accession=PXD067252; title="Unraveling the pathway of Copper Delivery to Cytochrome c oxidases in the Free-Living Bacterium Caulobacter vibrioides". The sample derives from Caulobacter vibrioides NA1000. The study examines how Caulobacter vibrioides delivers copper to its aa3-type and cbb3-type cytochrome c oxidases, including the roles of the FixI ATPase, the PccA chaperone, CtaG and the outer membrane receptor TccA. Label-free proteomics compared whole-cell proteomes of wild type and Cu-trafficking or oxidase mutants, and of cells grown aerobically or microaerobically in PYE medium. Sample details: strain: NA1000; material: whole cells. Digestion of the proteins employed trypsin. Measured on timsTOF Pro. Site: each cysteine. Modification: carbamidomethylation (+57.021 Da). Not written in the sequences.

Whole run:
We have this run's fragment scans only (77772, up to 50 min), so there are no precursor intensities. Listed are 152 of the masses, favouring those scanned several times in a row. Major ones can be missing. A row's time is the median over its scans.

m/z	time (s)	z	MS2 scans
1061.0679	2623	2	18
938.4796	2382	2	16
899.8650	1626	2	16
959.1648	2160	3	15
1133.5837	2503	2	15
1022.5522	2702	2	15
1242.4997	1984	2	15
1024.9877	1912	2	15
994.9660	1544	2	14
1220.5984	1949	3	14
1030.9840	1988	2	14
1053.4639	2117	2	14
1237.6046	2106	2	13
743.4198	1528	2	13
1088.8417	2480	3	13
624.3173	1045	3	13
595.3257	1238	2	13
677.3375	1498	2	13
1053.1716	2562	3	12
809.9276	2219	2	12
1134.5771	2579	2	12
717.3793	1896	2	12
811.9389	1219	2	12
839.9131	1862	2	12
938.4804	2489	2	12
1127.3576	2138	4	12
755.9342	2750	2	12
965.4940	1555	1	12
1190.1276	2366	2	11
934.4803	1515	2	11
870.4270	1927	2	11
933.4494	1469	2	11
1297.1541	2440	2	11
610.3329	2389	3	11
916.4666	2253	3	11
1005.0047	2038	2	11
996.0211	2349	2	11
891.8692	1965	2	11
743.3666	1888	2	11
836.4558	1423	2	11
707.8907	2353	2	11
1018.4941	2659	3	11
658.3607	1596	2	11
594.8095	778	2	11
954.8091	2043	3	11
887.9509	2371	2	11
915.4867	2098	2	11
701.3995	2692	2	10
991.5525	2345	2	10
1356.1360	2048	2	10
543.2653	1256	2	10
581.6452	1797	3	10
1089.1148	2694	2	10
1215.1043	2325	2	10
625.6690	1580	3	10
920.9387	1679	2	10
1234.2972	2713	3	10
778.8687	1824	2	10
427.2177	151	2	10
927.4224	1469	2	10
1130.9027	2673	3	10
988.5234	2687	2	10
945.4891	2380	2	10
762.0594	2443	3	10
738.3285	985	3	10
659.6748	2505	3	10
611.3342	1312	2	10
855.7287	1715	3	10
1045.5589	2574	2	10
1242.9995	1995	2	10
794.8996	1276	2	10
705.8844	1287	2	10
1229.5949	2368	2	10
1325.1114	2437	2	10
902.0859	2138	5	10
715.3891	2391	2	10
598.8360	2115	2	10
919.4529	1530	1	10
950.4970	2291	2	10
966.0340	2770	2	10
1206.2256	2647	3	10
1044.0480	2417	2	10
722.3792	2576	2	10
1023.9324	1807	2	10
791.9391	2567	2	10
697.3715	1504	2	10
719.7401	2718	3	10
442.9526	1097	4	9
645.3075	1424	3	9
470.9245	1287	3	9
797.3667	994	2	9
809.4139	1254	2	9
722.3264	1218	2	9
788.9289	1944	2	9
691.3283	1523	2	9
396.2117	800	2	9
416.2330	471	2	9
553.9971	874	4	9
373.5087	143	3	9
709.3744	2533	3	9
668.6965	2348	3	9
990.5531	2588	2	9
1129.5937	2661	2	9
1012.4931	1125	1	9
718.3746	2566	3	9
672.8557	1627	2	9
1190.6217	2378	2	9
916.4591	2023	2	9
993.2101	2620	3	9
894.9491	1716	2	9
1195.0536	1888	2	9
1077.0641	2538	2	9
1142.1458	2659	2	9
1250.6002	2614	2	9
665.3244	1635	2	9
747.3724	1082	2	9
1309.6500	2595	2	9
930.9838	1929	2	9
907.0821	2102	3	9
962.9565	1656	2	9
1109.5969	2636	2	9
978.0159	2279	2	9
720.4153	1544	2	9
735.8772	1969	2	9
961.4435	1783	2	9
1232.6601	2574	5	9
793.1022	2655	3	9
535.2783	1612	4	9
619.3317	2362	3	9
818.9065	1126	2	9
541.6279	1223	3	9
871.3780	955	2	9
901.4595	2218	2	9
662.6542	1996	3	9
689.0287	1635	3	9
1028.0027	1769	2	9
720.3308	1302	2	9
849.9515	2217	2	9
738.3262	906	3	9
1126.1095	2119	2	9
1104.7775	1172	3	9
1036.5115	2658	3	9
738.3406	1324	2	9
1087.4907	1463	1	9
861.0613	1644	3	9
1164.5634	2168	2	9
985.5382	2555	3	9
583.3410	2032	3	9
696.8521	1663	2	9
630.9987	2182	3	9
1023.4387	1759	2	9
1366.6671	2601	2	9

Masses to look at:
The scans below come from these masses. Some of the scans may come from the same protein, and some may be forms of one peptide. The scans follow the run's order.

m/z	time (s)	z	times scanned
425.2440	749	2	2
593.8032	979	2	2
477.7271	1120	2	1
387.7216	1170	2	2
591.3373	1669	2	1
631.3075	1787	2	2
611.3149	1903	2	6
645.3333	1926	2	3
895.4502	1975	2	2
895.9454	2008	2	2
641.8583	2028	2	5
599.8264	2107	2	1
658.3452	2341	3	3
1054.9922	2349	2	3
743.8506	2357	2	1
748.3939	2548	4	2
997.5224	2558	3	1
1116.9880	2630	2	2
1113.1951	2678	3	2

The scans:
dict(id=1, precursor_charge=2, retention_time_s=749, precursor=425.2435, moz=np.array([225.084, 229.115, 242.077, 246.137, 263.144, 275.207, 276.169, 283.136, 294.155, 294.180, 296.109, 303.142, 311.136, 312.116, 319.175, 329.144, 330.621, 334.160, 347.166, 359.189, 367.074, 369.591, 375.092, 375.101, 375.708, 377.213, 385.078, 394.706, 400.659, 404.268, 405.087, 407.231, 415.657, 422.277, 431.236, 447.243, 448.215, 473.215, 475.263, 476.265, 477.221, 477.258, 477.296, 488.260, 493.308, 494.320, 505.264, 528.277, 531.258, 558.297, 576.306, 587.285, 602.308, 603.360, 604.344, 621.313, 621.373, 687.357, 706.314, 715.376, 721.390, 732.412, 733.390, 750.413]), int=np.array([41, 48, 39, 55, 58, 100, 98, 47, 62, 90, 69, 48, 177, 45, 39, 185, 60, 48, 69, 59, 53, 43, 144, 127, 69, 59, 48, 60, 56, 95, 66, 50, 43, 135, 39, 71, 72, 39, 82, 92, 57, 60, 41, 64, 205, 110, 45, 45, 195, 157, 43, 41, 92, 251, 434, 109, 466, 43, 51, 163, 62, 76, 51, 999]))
Plausible peptides:
1) VEQAFKK (near certain, 99%)
Protein: Lipoprotein (CCNA_02379, A0A0H3CBX8)
What each peak is:
275.207,y2
422.277,y3
493.308,y4
621.373,y5
750.413,y6
375.708,y6^2
229.115,b2
604.344,y5-NH3
732.412,y6-H2O
733.390,y6-NH3
311.136,int(EQA-H2O)
329.144,int(EQA)
475.263,int(QAFK)

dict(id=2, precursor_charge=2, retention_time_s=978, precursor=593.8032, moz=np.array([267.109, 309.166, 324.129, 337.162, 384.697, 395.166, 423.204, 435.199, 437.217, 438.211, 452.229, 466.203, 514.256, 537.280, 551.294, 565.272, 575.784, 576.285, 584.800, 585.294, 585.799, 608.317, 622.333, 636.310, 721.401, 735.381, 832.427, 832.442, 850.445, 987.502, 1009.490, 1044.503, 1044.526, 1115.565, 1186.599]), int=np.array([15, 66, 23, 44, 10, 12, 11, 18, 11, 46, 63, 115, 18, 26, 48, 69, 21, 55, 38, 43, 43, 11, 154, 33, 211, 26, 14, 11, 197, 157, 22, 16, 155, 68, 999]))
Plausible peptides:
1) AAGHEVAVYNR (near certain, 99%)
Protein: 3-hydroxyisobutyrate dehydrogenase (CCNA_01645, A0A0H3C9X7)
What each peak is:
452.229,y3
551.294,y4
622.333,y5
721.401,y6
850.445,y7
987.502,y8
1044.526,y9
1115.565,y10
337.162,b4
466.203,b5
565.272,b6
636.310,b7
735.381,b8
435.199,y3-NH3
832.427,y7-H2O
514.256,y9-NH3^2
309.166,a4
438.211,a5
537.280,a6
608.317,a7
584.800,precursor-H2O^2
585.294,precursor-NH3^2
1186.599,precursor
267.109,int(HE)
324.129,int(GHE)
395.166,int(AGHE)
437.217,int(HEVA)
585.799,precursor-NH3^2 isotope

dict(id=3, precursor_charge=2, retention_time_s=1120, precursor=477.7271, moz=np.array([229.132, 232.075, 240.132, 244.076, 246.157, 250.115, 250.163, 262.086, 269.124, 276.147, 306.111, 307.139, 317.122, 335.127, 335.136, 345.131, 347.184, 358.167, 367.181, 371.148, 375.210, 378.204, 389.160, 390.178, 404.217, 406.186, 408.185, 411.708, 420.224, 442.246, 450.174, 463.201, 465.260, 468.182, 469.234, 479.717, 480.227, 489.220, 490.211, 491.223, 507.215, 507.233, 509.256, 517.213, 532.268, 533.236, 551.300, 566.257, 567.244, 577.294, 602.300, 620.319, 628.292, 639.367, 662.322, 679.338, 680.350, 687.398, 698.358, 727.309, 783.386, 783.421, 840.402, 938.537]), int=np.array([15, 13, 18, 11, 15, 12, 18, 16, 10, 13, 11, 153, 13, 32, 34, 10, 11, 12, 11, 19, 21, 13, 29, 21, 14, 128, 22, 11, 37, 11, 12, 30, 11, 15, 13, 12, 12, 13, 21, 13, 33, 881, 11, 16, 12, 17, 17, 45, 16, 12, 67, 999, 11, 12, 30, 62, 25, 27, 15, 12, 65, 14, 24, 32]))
Plausible peptides:
1) GGGYITCAR (near certain, 99%)
Protein: Lipoprotein (CCNA_02379, A0A0H3CBX8)
What each peak is:
246.157,y2
406.186,y3
507.233,y4
620.319,y5
783.386,y6
840.402,y7
335.136,b4
229.132,y2-NH3
389.160,y3-NH3
489.220,y4-H2O
490.211,y4-NH3
602.300,y5-H2O
317.122,b4-H2O
307.139,a4
232.075,int(CA)
244.076,int(TC-H2O)
262.086,int(TC)
378.204,int(YIT)

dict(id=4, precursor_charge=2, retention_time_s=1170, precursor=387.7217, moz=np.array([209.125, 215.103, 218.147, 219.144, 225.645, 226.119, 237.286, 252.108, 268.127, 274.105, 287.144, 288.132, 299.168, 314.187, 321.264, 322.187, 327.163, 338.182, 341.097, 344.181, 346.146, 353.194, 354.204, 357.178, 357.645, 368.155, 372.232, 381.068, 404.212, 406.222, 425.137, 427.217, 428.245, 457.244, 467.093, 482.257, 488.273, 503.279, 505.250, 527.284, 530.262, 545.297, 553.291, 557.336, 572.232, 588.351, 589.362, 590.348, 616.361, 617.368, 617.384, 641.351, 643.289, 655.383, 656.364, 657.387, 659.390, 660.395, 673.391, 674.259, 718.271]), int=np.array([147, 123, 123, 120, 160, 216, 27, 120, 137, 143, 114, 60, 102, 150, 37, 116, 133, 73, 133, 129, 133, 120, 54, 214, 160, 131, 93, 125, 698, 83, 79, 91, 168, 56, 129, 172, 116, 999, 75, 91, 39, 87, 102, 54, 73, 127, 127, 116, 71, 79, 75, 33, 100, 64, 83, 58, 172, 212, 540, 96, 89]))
Plausible peptides:
1) TGLVDAAK (near certain, 98%)
Protein: Bifunctional purine biosynthesis protein PurH (purH, Q9ABY4)
What each peak is:
218.147,y2
404.212,y4
503.279,y5
616.361,y6
673.391,y7
655.383,y7-H2O
656.364,y7-NH3

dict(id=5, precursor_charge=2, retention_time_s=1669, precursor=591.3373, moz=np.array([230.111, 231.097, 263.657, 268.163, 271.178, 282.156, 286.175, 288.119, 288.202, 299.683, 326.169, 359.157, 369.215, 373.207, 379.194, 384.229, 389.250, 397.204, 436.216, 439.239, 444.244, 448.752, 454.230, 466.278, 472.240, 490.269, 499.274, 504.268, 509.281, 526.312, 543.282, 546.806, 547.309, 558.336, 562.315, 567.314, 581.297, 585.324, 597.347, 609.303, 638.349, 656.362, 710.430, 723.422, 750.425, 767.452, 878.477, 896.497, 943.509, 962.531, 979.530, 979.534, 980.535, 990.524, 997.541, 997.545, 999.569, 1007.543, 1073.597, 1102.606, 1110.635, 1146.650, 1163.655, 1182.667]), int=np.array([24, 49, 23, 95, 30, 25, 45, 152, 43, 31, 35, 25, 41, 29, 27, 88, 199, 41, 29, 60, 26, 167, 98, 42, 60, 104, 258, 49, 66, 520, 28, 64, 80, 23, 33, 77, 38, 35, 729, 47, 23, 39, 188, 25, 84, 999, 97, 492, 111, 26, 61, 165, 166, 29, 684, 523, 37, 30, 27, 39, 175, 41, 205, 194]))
Plausible peptides:
1) ALTEGLAHTLR (near certain, 99%)
Protein: Short chain dehydrogenase (CCNA_03799, A0A0H3CG21)
What each peak is:
288.202,y2
389.250,y3
526.312,y4
597.347,y5
710.430,y6
767.452,y7
384.229,y7^2
896.497,y8
448.752,y8^2
997.541,y9
499.274,y9^2
1110.635,y10
286.175,b3
472.240,b5
585.324,b6
656.362,b7
1007.543,b10
271.178,y2-NH3
509.281,y4-NH3
750.425,y7-NH3
878.477,y8-H2O
979.530,y9-H2O
490.269,y9-H2O^2
546.806,y10-H2O^2
268.163,b3-H2O
397.204,b4-H2O
454.230,b5-H2O
567.314,b6-H2O
638.349,b7-H2O
444.244,a5
231.097,int(TE)
288.119,int(TEG)
547.309,y10-H2O^2 isotope

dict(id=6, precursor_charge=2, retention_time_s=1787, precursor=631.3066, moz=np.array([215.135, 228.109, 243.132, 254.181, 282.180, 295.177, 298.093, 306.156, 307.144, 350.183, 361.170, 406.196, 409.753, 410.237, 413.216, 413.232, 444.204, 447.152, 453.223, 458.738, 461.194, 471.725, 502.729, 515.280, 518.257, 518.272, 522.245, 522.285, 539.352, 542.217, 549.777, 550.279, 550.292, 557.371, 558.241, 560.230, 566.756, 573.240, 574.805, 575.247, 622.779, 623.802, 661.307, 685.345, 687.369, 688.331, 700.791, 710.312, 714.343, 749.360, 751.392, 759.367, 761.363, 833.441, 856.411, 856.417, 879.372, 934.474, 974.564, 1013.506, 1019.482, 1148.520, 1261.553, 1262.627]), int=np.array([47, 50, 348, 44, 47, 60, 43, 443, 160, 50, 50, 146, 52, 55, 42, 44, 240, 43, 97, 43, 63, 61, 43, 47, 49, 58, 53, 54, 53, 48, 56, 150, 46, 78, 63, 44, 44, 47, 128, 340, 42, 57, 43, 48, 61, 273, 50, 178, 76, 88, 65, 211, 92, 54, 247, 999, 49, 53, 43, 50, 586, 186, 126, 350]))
Plausible peptides:
1) IEYPALMHCK (near certain, 99%)
Protein: Protein tyrosine phosphatase CtpA (ctpA, A0A0H3C5L5)
What each peak is:
307.144,y2
444.204,y3
575.247,y4
688.331,y5
759.367,y6
856.417,y7
1019.482,y8
1148.520,y9
243.132,b2
406.196,b3
687.369,b6
215.135,a2
282.180,int(PAL)
550.279,int(PALMH)
710.312,int(PALMHC)

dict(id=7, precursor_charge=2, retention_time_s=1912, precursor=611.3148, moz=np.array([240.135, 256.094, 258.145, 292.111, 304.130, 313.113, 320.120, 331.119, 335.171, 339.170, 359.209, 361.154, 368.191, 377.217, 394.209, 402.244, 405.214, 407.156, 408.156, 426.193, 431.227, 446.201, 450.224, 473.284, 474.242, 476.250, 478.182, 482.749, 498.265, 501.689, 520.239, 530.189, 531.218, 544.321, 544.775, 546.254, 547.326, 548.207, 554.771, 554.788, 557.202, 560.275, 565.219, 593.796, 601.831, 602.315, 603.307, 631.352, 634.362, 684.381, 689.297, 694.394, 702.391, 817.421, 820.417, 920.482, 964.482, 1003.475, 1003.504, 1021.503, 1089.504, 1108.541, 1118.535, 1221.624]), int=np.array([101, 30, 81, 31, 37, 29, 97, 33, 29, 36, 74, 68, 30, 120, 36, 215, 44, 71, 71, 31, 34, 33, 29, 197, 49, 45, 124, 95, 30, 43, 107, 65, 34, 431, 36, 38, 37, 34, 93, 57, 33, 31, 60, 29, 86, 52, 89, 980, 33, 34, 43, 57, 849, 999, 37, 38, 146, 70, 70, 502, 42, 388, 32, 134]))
Plausible peptides:
1) LSGFDASAANLR (likely, 65%)
2) LSGFDASAANIR (long shot, 35%)
Protein: DUF2939 domain-containing protein (CCNA_00039, A0A0H3C4C3)
What each peak is (first sequence):
402.244,y3
473.284,y4
544.321,y5
631.352,y6
702.391,y7
817.421,y8
964.482,y9
482.749,y9^2
1021.503,y10
1108.541,y11
554.771,y11^2
258.145,b3
405.214,b4
520.239,b5
684.381,y7-H2O
1003.504,y10-H2O
546.254,y11-NH3^2
240.135,b3-H2O
377.217,a4
602.315,precursor-H2O^2
1221.624,precursor
407.156,int(SGFD)

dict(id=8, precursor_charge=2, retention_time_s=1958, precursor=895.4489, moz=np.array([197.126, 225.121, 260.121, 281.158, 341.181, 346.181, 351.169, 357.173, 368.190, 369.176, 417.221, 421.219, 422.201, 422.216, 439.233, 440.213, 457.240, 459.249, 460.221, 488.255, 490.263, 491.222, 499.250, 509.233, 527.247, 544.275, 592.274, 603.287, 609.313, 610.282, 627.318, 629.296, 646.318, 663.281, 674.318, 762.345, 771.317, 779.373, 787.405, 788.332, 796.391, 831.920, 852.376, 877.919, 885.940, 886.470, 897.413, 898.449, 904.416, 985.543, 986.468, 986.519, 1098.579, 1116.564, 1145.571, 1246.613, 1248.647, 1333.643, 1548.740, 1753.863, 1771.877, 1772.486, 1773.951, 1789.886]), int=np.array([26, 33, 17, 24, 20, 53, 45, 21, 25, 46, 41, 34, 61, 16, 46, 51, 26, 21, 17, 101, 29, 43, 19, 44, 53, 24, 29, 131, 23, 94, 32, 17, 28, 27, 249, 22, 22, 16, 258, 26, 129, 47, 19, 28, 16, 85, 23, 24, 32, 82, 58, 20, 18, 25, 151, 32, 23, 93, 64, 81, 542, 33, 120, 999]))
Plausible peptides:
1) QIGSASTCVVIADAANGR (near certain, 99%)
Protein: Lipoprotein (CCNA_02379, A0A0H3CBX8)
What each peak is:
346.181,y3
417.221,y4
488.255,y5
603.287,y6
674.318,y7
787.405,y8
886.470,y9
985.543,y10
1145.571,y11
1246.613,y12
1333.643,y13
1548.740,y16
457.240,b5
544.275,b6
904.416,b9
1116.564,b11
225.121,b2-NH3
281.158,b3-H2O
368.190,b4-H2O
369.176,b4-NH3
439.233,b5-H2O
440.213,b5-NH3
527.247,b6-NH3
627.318,b7-H2O
788.332,b8-NH3
986.468,b10-NH3
1789.886,precursor
260.121,int(AST)
460.221,int(TCVV)

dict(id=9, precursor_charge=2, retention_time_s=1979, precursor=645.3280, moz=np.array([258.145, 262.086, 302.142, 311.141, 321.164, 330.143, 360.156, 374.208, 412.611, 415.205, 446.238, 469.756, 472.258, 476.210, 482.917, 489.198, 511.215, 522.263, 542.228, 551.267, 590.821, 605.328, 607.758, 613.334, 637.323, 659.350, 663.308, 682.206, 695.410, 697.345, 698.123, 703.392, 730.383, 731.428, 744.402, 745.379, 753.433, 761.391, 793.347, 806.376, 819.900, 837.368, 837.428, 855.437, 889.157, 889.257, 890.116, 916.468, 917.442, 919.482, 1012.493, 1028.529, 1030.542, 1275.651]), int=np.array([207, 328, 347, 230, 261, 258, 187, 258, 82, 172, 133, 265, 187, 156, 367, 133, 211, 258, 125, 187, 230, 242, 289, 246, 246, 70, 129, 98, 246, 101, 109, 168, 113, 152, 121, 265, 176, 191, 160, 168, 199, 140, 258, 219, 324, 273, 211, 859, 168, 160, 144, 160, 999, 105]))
Plausible peptides: no confident match

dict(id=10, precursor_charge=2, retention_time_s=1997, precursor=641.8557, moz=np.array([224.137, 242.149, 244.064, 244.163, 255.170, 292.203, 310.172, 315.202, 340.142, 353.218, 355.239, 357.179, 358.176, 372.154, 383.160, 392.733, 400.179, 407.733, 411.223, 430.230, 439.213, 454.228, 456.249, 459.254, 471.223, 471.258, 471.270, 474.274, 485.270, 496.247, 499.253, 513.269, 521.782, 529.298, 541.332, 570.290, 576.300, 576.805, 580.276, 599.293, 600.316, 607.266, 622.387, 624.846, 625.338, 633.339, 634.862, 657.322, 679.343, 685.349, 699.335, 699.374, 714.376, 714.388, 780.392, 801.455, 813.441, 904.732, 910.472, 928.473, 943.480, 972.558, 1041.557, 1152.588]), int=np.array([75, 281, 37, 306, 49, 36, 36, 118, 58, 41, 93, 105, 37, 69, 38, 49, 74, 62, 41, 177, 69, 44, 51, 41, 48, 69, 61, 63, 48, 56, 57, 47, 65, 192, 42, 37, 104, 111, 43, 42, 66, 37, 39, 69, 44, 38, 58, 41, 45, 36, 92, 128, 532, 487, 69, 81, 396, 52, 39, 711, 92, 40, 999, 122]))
Plausible peptides:
1) IQIDVGQVDAPK (near certain, 99%)
Protein: Uncharacterized protein CC_0911 (CC_0911, P33976)
What each peak is:
244.163,y2
315.202,y3
430.230,y4
529.298,y5
714.376,y7
813.441,y8
928.473,y9
1041.557,y10
242.149,b2
355.239,b3
910.472,y9-H2O
1152.588,y11-NH3
576.300,y11-H2O^2
576.805,y11-NH3^2
224.137,b2-H2O
633.339,precursor-NH3^2
357.179,int(QID)
400.179,int(DVGQ)

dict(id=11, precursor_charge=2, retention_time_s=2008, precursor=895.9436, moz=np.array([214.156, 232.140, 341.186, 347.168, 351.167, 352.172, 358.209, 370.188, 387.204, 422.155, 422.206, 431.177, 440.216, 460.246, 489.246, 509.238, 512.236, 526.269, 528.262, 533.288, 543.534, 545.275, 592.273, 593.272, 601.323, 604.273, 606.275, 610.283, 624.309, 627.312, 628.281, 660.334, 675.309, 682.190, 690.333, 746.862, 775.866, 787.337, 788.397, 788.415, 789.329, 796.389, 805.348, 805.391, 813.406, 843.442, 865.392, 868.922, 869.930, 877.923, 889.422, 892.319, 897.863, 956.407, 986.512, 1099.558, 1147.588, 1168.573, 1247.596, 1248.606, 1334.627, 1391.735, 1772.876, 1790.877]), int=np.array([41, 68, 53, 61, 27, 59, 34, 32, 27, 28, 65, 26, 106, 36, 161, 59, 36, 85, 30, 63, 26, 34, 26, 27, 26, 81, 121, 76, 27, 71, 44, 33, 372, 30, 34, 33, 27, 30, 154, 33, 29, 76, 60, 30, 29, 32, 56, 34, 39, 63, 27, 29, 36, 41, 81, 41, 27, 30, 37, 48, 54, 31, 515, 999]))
Compared with scan 8, the neutral mass is about 0.99 Da heavier. Moved by the same mass: scan 8's y3 to 347.168, y5 to 489.246, y6 to 604.273, y7 to 675.309, y8 to 788.397.
Plausible peptides:
1) QIGSASTCVVIADAAN[+0.9840]GR (near certain, 99%)
Protein: Lipoprotein (CCNA_02379, A0A0H3CBX8)
What each peak is:
232.140,y2
347.168,y3
489.246,y5
604.273,y6
675.309,y7
788.397,y8
986.512,y10
1247.596,y12
624.309,y12^2
1334.627,y13
746.862,y15^2
805.348,b8
440.216,b5-NH3
526.269,b6-H2O
627.312,b7-H2O
787.337,b8-H2O
1099.558,b11-NH3
214.156,a2
1790.877,precursor
1248.606,y12 isotope

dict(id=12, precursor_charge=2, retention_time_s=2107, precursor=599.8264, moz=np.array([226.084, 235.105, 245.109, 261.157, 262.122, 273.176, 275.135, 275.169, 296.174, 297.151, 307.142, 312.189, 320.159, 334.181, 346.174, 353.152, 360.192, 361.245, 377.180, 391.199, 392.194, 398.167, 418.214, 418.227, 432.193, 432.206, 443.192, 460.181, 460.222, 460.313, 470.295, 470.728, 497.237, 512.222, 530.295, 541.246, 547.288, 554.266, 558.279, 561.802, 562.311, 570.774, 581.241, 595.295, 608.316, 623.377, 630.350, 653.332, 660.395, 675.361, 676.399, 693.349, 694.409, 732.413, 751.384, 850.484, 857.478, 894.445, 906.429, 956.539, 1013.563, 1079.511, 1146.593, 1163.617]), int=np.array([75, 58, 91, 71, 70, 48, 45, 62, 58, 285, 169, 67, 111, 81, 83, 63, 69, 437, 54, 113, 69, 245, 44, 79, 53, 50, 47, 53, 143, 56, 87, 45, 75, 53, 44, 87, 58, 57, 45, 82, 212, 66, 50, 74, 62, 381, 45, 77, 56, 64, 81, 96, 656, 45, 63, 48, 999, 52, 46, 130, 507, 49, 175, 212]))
Plausible peptides:
1) GQGVYAYVTLK (near certain, 99%)
Protein: Acetyl-coenzyme A synthetase (acsA, Q9A2I0)
What each peak is:
361.245,y3
460.313,y4
623.377,y5
312.189,y5^2
694.409,y6
857.478,y7
956.539,y8
1013.563,y9
676.399,y6-H2O
562.311,y10-H2O^2
226.084,b3-NH3
235.105,int(YA)
320.159,int(GVY)
391.199,int(GVYA)
398.167,int(YAY)
497.237,int(VYAY)

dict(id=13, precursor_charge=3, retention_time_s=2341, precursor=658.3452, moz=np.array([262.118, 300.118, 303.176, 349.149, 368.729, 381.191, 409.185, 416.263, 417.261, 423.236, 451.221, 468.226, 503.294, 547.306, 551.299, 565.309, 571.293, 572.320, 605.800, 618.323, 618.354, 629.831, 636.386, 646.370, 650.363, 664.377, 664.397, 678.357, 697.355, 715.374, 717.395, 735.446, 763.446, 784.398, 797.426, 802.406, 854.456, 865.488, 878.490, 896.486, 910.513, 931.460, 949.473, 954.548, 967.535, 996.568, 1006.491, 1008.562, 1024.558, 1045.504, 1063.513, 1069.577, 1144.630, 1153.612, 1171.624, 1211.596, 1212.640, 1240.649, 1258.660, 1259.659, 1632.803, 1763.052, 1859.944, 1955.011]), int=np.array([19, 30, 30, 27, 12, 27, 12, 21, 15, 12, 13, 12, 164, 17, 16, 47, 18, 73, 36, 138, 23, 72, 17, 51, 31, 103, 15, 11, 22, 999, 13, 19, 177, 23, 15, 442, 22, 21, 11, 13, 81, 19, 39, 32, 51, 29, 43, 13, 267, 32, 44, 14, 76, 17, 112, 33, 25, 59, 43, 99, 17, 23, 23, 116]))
Plausible peptides:
1) IGAVHSVVFGGFSPDSIAGR (near certain, 99%)
Protein: Acetyl-coenzyme A synthetase (acsA, Q9A2I0)
What each peak is:
303.176,y3
416.263,y4
503.294,y5
618.323,y6
715.374,y7
802.406,y8
949.473,y9
1006.491,y10
1063.513,y11
605.800,y12^2
1632.803,y16
1859.944,y19
565.309,b6
664.377,b7
763.446,b8
910.513,b9
967.535,b10
1024.558,b11
1171.624,b12
1258.660,b13
629.831,b13^2
678.357,b14^2
784.398,y8-H2O
931.460,y9-H2O
1045.504,y11-H2O
646.370,b7-H2O
1153.612,b12-H2O
1240.649,b13-H2O
636.386,a7
735.446,a8
996.568,a11
262.118,int(FGG)
300.118,int(SPD)
349.149,int(GGFS)
409.185,int(FGGF)
423.236,int(VHSV)

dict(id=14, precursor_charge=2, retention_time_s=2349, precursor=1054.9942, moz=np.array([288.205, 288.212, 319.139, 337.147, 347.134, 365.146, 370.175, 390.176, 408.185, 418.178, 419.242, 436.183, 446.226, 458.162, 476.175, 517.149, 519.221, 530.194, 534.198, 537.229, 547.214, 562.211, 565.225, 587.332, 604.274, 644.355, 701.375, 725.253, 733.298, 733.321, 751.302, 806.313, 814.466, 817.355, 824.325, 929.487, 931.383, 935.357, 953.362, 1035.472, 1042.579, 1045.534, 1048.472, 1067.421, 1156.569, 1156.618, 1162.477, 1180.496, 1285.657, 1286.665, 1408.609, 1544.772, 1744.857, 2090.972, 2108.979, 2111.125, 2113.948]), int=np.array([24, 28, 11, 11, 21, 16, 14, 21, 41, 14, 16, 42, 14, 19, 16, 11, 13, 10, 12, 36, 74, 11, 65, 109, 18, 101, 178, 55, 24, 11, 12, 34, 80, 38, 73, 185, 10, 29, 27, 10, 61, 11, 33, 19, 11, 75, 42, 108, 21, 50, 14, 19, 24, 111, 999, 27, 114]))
Plausible peptides:
1) GGSYAECVENIDIGGPAMIR (near certain, 99%)
Protein: Bifunctional purine biosynthesis protein PurH (purH, Q9ABY4)
What each peak is:
288.205,y2
419.242,y3
587.332,y5
644.355,y6
701.375,y7
814.466,y8
929.487,y9
1042.579,y10
1156.618,y11
1285.657,y12
1544.772,y14
1744.857,y16
365.146,b4
436.183,b5
565.225,b6
725.253,b7
824.325,b8
953.362,b9
1067.421,b10
1180.496,b11
1408.609,b13
347.134,b4-H2O
418.178,b5-H2O
547.214,b6-H2O
806.313,b8-H2O
935.357,b9-H2O
1162.477,b11-H2O
408.185,a5
537.229,a6
2108.979,precursor

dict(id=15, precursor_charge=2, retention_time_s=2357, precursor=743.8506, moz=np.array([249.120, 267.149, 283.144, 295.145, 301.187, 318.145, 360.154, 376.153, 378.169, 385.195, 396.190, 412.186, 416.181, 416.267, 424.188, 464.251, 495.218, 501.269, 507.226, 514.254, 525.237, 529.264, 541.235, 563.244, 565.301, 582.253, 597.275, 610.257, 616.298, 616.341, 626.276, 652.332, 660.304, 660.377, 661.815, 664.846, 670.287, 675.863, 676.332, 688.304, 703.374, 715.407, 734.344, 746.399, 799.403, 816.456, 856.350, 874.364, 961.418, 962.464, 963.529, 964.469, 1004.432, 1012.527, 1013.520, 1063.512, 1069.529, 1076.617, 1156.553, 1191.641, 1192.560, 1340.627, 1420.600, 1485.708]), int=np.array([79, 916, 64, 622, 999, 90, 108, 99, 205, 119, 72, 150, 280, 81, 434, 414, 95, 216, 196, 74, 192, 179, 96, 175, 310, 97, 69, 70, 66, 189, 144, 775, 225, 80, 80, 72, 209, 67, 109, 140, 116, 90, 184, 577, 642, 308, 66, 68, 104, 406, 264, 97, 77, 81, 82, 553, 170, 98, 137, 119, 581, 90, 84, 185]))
Plausible peptides:
1) FFETYFSTYPGK (near certain, 99%)
Protein: Acetyl-coenzyme A synthetase (acsA, Q9A2I0)
What each peak is:
301.187,y3
464.251,y4
565.301,y5
652.332,y6
799.403,y7
962.464,y8
1063.512,y9
1192.560,y10
295.145,b2
424.188,b3
525.237,b4
688.304,b5
507.226,b4-H2O
670.287,b5-H2O
267.149,a2
396.190,a3
660.304,a5
318.145,int(YPG)
360.154,int(FET-H2O)
378.169,int(FET)
412.186,int(TYF)
541.235,int(FETY)

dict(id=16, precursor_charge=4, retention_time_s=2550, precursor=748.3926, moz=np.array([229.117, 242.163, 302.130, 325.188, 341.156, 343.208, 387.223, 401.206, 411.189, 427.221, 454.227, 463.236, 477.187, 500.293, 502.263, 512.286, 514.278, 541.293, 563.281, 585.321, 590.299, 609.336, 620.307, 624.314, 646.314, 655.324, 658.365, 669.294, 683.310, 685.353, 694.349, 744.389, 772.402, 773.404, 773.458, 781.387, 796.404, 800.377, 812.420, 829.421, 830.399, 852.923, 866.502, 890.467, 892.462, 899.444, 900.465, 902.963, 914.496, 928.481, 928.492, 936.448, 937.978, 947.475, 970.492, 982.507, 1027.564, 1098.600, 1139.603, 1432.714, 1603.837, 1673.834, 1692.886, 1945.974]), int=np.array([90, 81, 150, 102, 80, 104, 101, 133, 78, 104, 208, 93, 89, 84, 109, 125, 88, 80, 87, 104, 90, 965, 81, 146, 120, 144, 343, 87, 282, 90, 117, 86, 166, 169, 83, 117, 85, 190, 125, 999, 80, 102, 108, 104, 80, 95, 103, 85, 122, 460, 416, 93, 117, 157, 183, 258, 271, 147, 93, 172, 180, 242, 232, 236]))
Plausible peptides:
1) LGTAEIESALVAHETVAEAAVVGYPHDIK (very likely, 90%)
Protein: Acetyl-coenzyme A synthetase (acsA, Q9A2I0)
What each peak is:
512.286,y4
609.336,y5
772.402,y6
829.421,y7
928.492,y8
1027.564,y9
514.278,y9^2
1098.600,y10
685.353,y13^2
585.321,b6
1692.886,b17
982.507,b20^2
541.293,y10-NH3^2
325.188,b4-H2O
454.227,b5-H2O
1603.837,b16-H2O
937.978,b19-H2O^2
1945.974,b20-H2O
229.117,int(DI)
401.206,int(IESA)

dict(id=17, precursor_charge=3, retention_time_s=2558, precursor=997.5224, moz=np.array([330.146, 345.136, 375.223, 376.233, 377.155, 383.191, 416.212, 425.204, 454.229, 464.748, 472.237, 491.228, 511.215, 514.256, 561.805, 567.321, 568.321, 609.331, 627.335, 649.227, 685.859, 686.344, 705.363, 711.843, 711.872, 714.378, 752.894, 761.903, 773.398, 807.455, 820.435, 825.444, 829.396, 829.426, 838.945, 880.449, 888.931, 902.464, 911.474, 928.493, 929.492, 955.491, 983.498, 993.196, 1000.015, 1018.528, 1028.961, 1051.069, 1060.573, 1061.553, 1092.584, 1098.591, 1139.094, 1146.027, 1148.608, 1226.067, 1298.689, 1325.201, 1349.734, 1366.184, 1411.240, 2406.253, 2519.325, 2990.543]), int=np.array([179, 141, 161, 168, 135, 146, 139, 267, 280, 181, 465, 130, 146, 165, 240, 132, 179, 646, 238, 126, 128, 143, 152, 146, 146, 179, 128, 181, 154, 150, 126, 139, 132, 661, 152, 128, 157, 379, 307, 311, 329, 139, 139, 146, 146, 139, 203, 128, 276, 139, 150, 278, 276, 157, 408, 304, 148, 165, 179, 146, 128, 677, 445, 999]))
The same neutral mass as scan 16, at another charge and at about the same time. Shared peaks include scan 16's y5, y7, y8 and y10.
Plausible peptides:
1) LGTAEIESALVAHETVAEAAVVGYPHDIK (very likely, 90%)
Protein: Acetyl-coenzyme A synthetase (acsA, Q9A2I0)
What each peak is:
375.223,y3
609.331,y5
829.426,y7
928.493,y8
464.748,y8^2
1098.591,y10
1298.689,y12
1139.094,y22^2
2406.253,y23
2519.325,y24
472.237,b5
714.378,b7
761.903,b15^2
911.474,b18^2
1366.184,b27^2
1051.069,y20-H2O^2
454.229,b5-H2O
567.321,b6-H2O
752.894,b15-H2O^2
902.464,b18-H2O^2
2990.543,precursor
929.492,y8 isotope

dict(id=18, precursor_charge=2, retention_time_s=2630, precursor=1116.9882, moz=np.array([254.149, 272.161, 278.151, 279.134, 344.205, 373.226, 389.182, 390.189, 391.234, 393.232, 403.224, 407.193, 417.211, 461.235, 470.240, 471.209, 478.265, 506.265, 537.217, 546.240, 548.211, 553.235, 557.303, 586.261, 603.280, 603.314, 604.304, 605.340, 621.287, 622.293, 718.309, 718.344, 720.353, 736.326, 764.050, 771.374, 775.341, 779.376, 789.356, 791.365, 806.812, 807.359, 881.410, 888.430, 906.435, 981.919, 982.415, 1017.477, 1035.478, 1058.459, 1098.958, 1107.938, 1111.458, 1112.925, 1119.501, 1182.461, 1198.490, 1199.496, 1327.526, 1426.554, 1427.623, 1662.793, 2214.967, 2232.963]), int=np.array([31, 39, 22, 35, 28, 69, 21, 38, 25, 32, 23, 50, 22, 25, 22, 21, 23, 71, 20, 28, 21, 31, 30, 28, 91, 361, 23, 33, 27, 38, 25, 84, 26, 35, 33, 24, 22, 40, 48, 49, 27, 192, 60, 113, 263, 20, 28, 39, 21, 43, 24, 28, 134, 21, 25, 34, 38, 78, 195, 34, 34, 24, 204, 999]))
Plausible peptides:
1) GLTFSDWVESDDYDPVEMK (near certain, 99%)
Protein: Protein tyrosine phosphatase CtpA (ctpA, A0A0H3C5L5)
What each peak is:
278.151,y2
407.193,y3
603.314,y5
718.344,y6
881.410,y7
1111.458,y9
1198.490,y10
1327.526,y11
272.161,b3
506.265,b5
621.287,b6
807.359,b7
906.435,b8
1035.478,b9
389.182,y3-H2O
254.149,b3-H2O
603.280,b6-H2O
789.356,b7-H2O
888.430,b8-H2O
1017.477,b9-H2O
478.265,a5
779.376,a7
2232.963,precursor

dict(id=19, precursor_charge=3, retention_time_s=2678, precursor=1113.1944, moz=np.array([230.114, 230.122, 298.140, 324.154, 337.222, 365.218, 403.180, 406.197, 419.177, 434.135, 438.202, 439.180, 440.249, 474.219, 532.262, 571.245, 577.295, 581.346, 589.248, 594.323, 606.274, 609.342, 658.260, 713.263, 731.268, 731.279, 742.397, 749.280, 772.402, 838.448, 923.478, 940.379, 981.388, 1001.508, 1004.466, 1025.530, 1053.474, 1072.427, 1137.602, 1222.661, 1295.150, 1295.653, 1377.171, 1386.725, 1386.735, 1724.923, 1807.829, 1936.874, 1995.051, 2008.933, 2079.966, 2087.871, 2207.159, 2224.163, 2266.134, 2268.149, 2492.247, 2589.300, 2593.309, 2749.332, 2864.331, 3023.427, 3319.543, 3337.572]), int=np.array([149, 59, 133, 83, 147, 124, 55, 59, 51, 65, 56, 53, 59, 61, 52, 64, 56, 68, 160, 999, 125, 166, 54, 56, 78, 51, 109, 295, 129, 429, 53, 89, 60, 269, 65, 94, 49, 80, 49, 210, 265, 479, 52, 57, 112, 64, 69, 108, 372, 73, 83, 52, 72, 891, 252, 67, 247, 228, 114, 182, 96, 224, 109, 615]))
Plausible peptides:
1) DTVSADCPPEPMNAEDPLFILYTSGSTGKPK (toss-up, 60%)
2) another sequence or form (toss-up, 40%)
Protein: Acetyl-coenzyme A synthetase (acsA, Q9A2I0), if the peptide is right
What each peak is:
1025.530,y10
2266.134,y21
2492.247,y23
2589.300,y24
1295.150,y24^2
2749.332,y25
2864.331,y26
403.180,b4
474.219,b5
589.248,b6
749.280,b7
1072.427,b10
298.140,b3-H2O
731.268,b7-H2O
3337.572,precursor
324.154,int(PPE)
434.135,int(SADC)
1295.653,y24^2 isotope
Probable co-eluting peptide: TSPEPDPSELYTDVYLEAAE, 2+, precursor 1113.50. Ions: y4 419.177, y5 532.262, b10 1053.474, b16 1807.829, b17 1936.874

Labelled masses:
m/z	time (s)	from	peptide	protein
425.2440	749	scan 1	VEQAFKK	Lipoprotein (A0A0H3CBX8)
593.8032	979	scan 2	AAGHEVAVYNR	3-hydroxyisobutyrate dehydrogenase (A0A0H3C9X7)
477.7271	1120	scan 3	GGGYITCAR	Lipoprotein (A0A0H3CBX8)
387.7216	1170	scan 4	TGLVDAAK	purH
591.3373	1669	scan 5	ALTEGLAHTLR	Short chain dehydrogenase (A0A0H3CG21)
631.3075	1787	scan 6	IEYPALMHCK	ctpA
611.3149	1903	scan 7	LSGFDASAANLR (I or L uncertain)	DUF2939 domain-containing protein (A0A0H3C4C3)
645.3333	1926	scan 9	unlabelled	-
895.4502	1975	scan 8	QIGSASTCVVIADAANGR	Lipoprotein (A0A0H3CBX8)
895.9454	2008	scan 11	QIGSASTCVVIADAAN[+0.9840]GR	Lipoprotein (A0A0H3CBX8)
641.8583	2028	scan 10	IQIDVGQVDAPK	CC_0911
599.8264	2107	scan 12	GQGVYAYVTLK	acsA
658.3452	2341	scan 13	IGAVHSVVFGGFSPDSIAGR	acsA
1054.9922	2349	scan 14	GGSYAECVENIDIGGPAMIR	purH
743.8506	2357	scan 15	FFETYFSTYPGK	acsA
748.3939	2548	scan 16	LGTAEIESALVAHETVAEAAVVGYPHDIK	acsA
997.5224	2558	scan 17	LGTAEIESALVAHETVAEAAVVGYPHDIK	acsA
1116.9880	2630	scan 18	GLTFSDWVESDDYDPVEMK	ctpA
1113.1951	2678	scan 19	DTVSADCPPEPMNAEDPLFILYTSGSTGKPK (uncertain)	acsA, if the peptide is right

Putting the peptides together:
- Scans 1, 3, 8 and 11: 3 peptides of Lipoprotein (CCNA_02379, A0A0H3CBX8). These scans cover residues 42-59, 64-72 and 150-156 of its 159 residues.
- Scans 4 and 14: 2 peptides of Bifunctional purine biosynthesis protein PurH (purH, Q9ABY4). These scans cover residues 27-34 and 126-145 of its 529 residues.
- Scans 6 and 18: 2 peptides of Protein tyrosine phosphatase CtpA (ctpA, A0A0H3C5L5). These scans cover residues 115-124 and 183-201 of its 221 residues.
- Scans 12, 13, 15, 16 and 17: 4 peptides of Acetyl-coenzyme A synthetase (acsA, Q9A2I0). These scans cover residues 156-175, 483-494 and 526-565 of its 647 residues. Scan 19 may belong here too.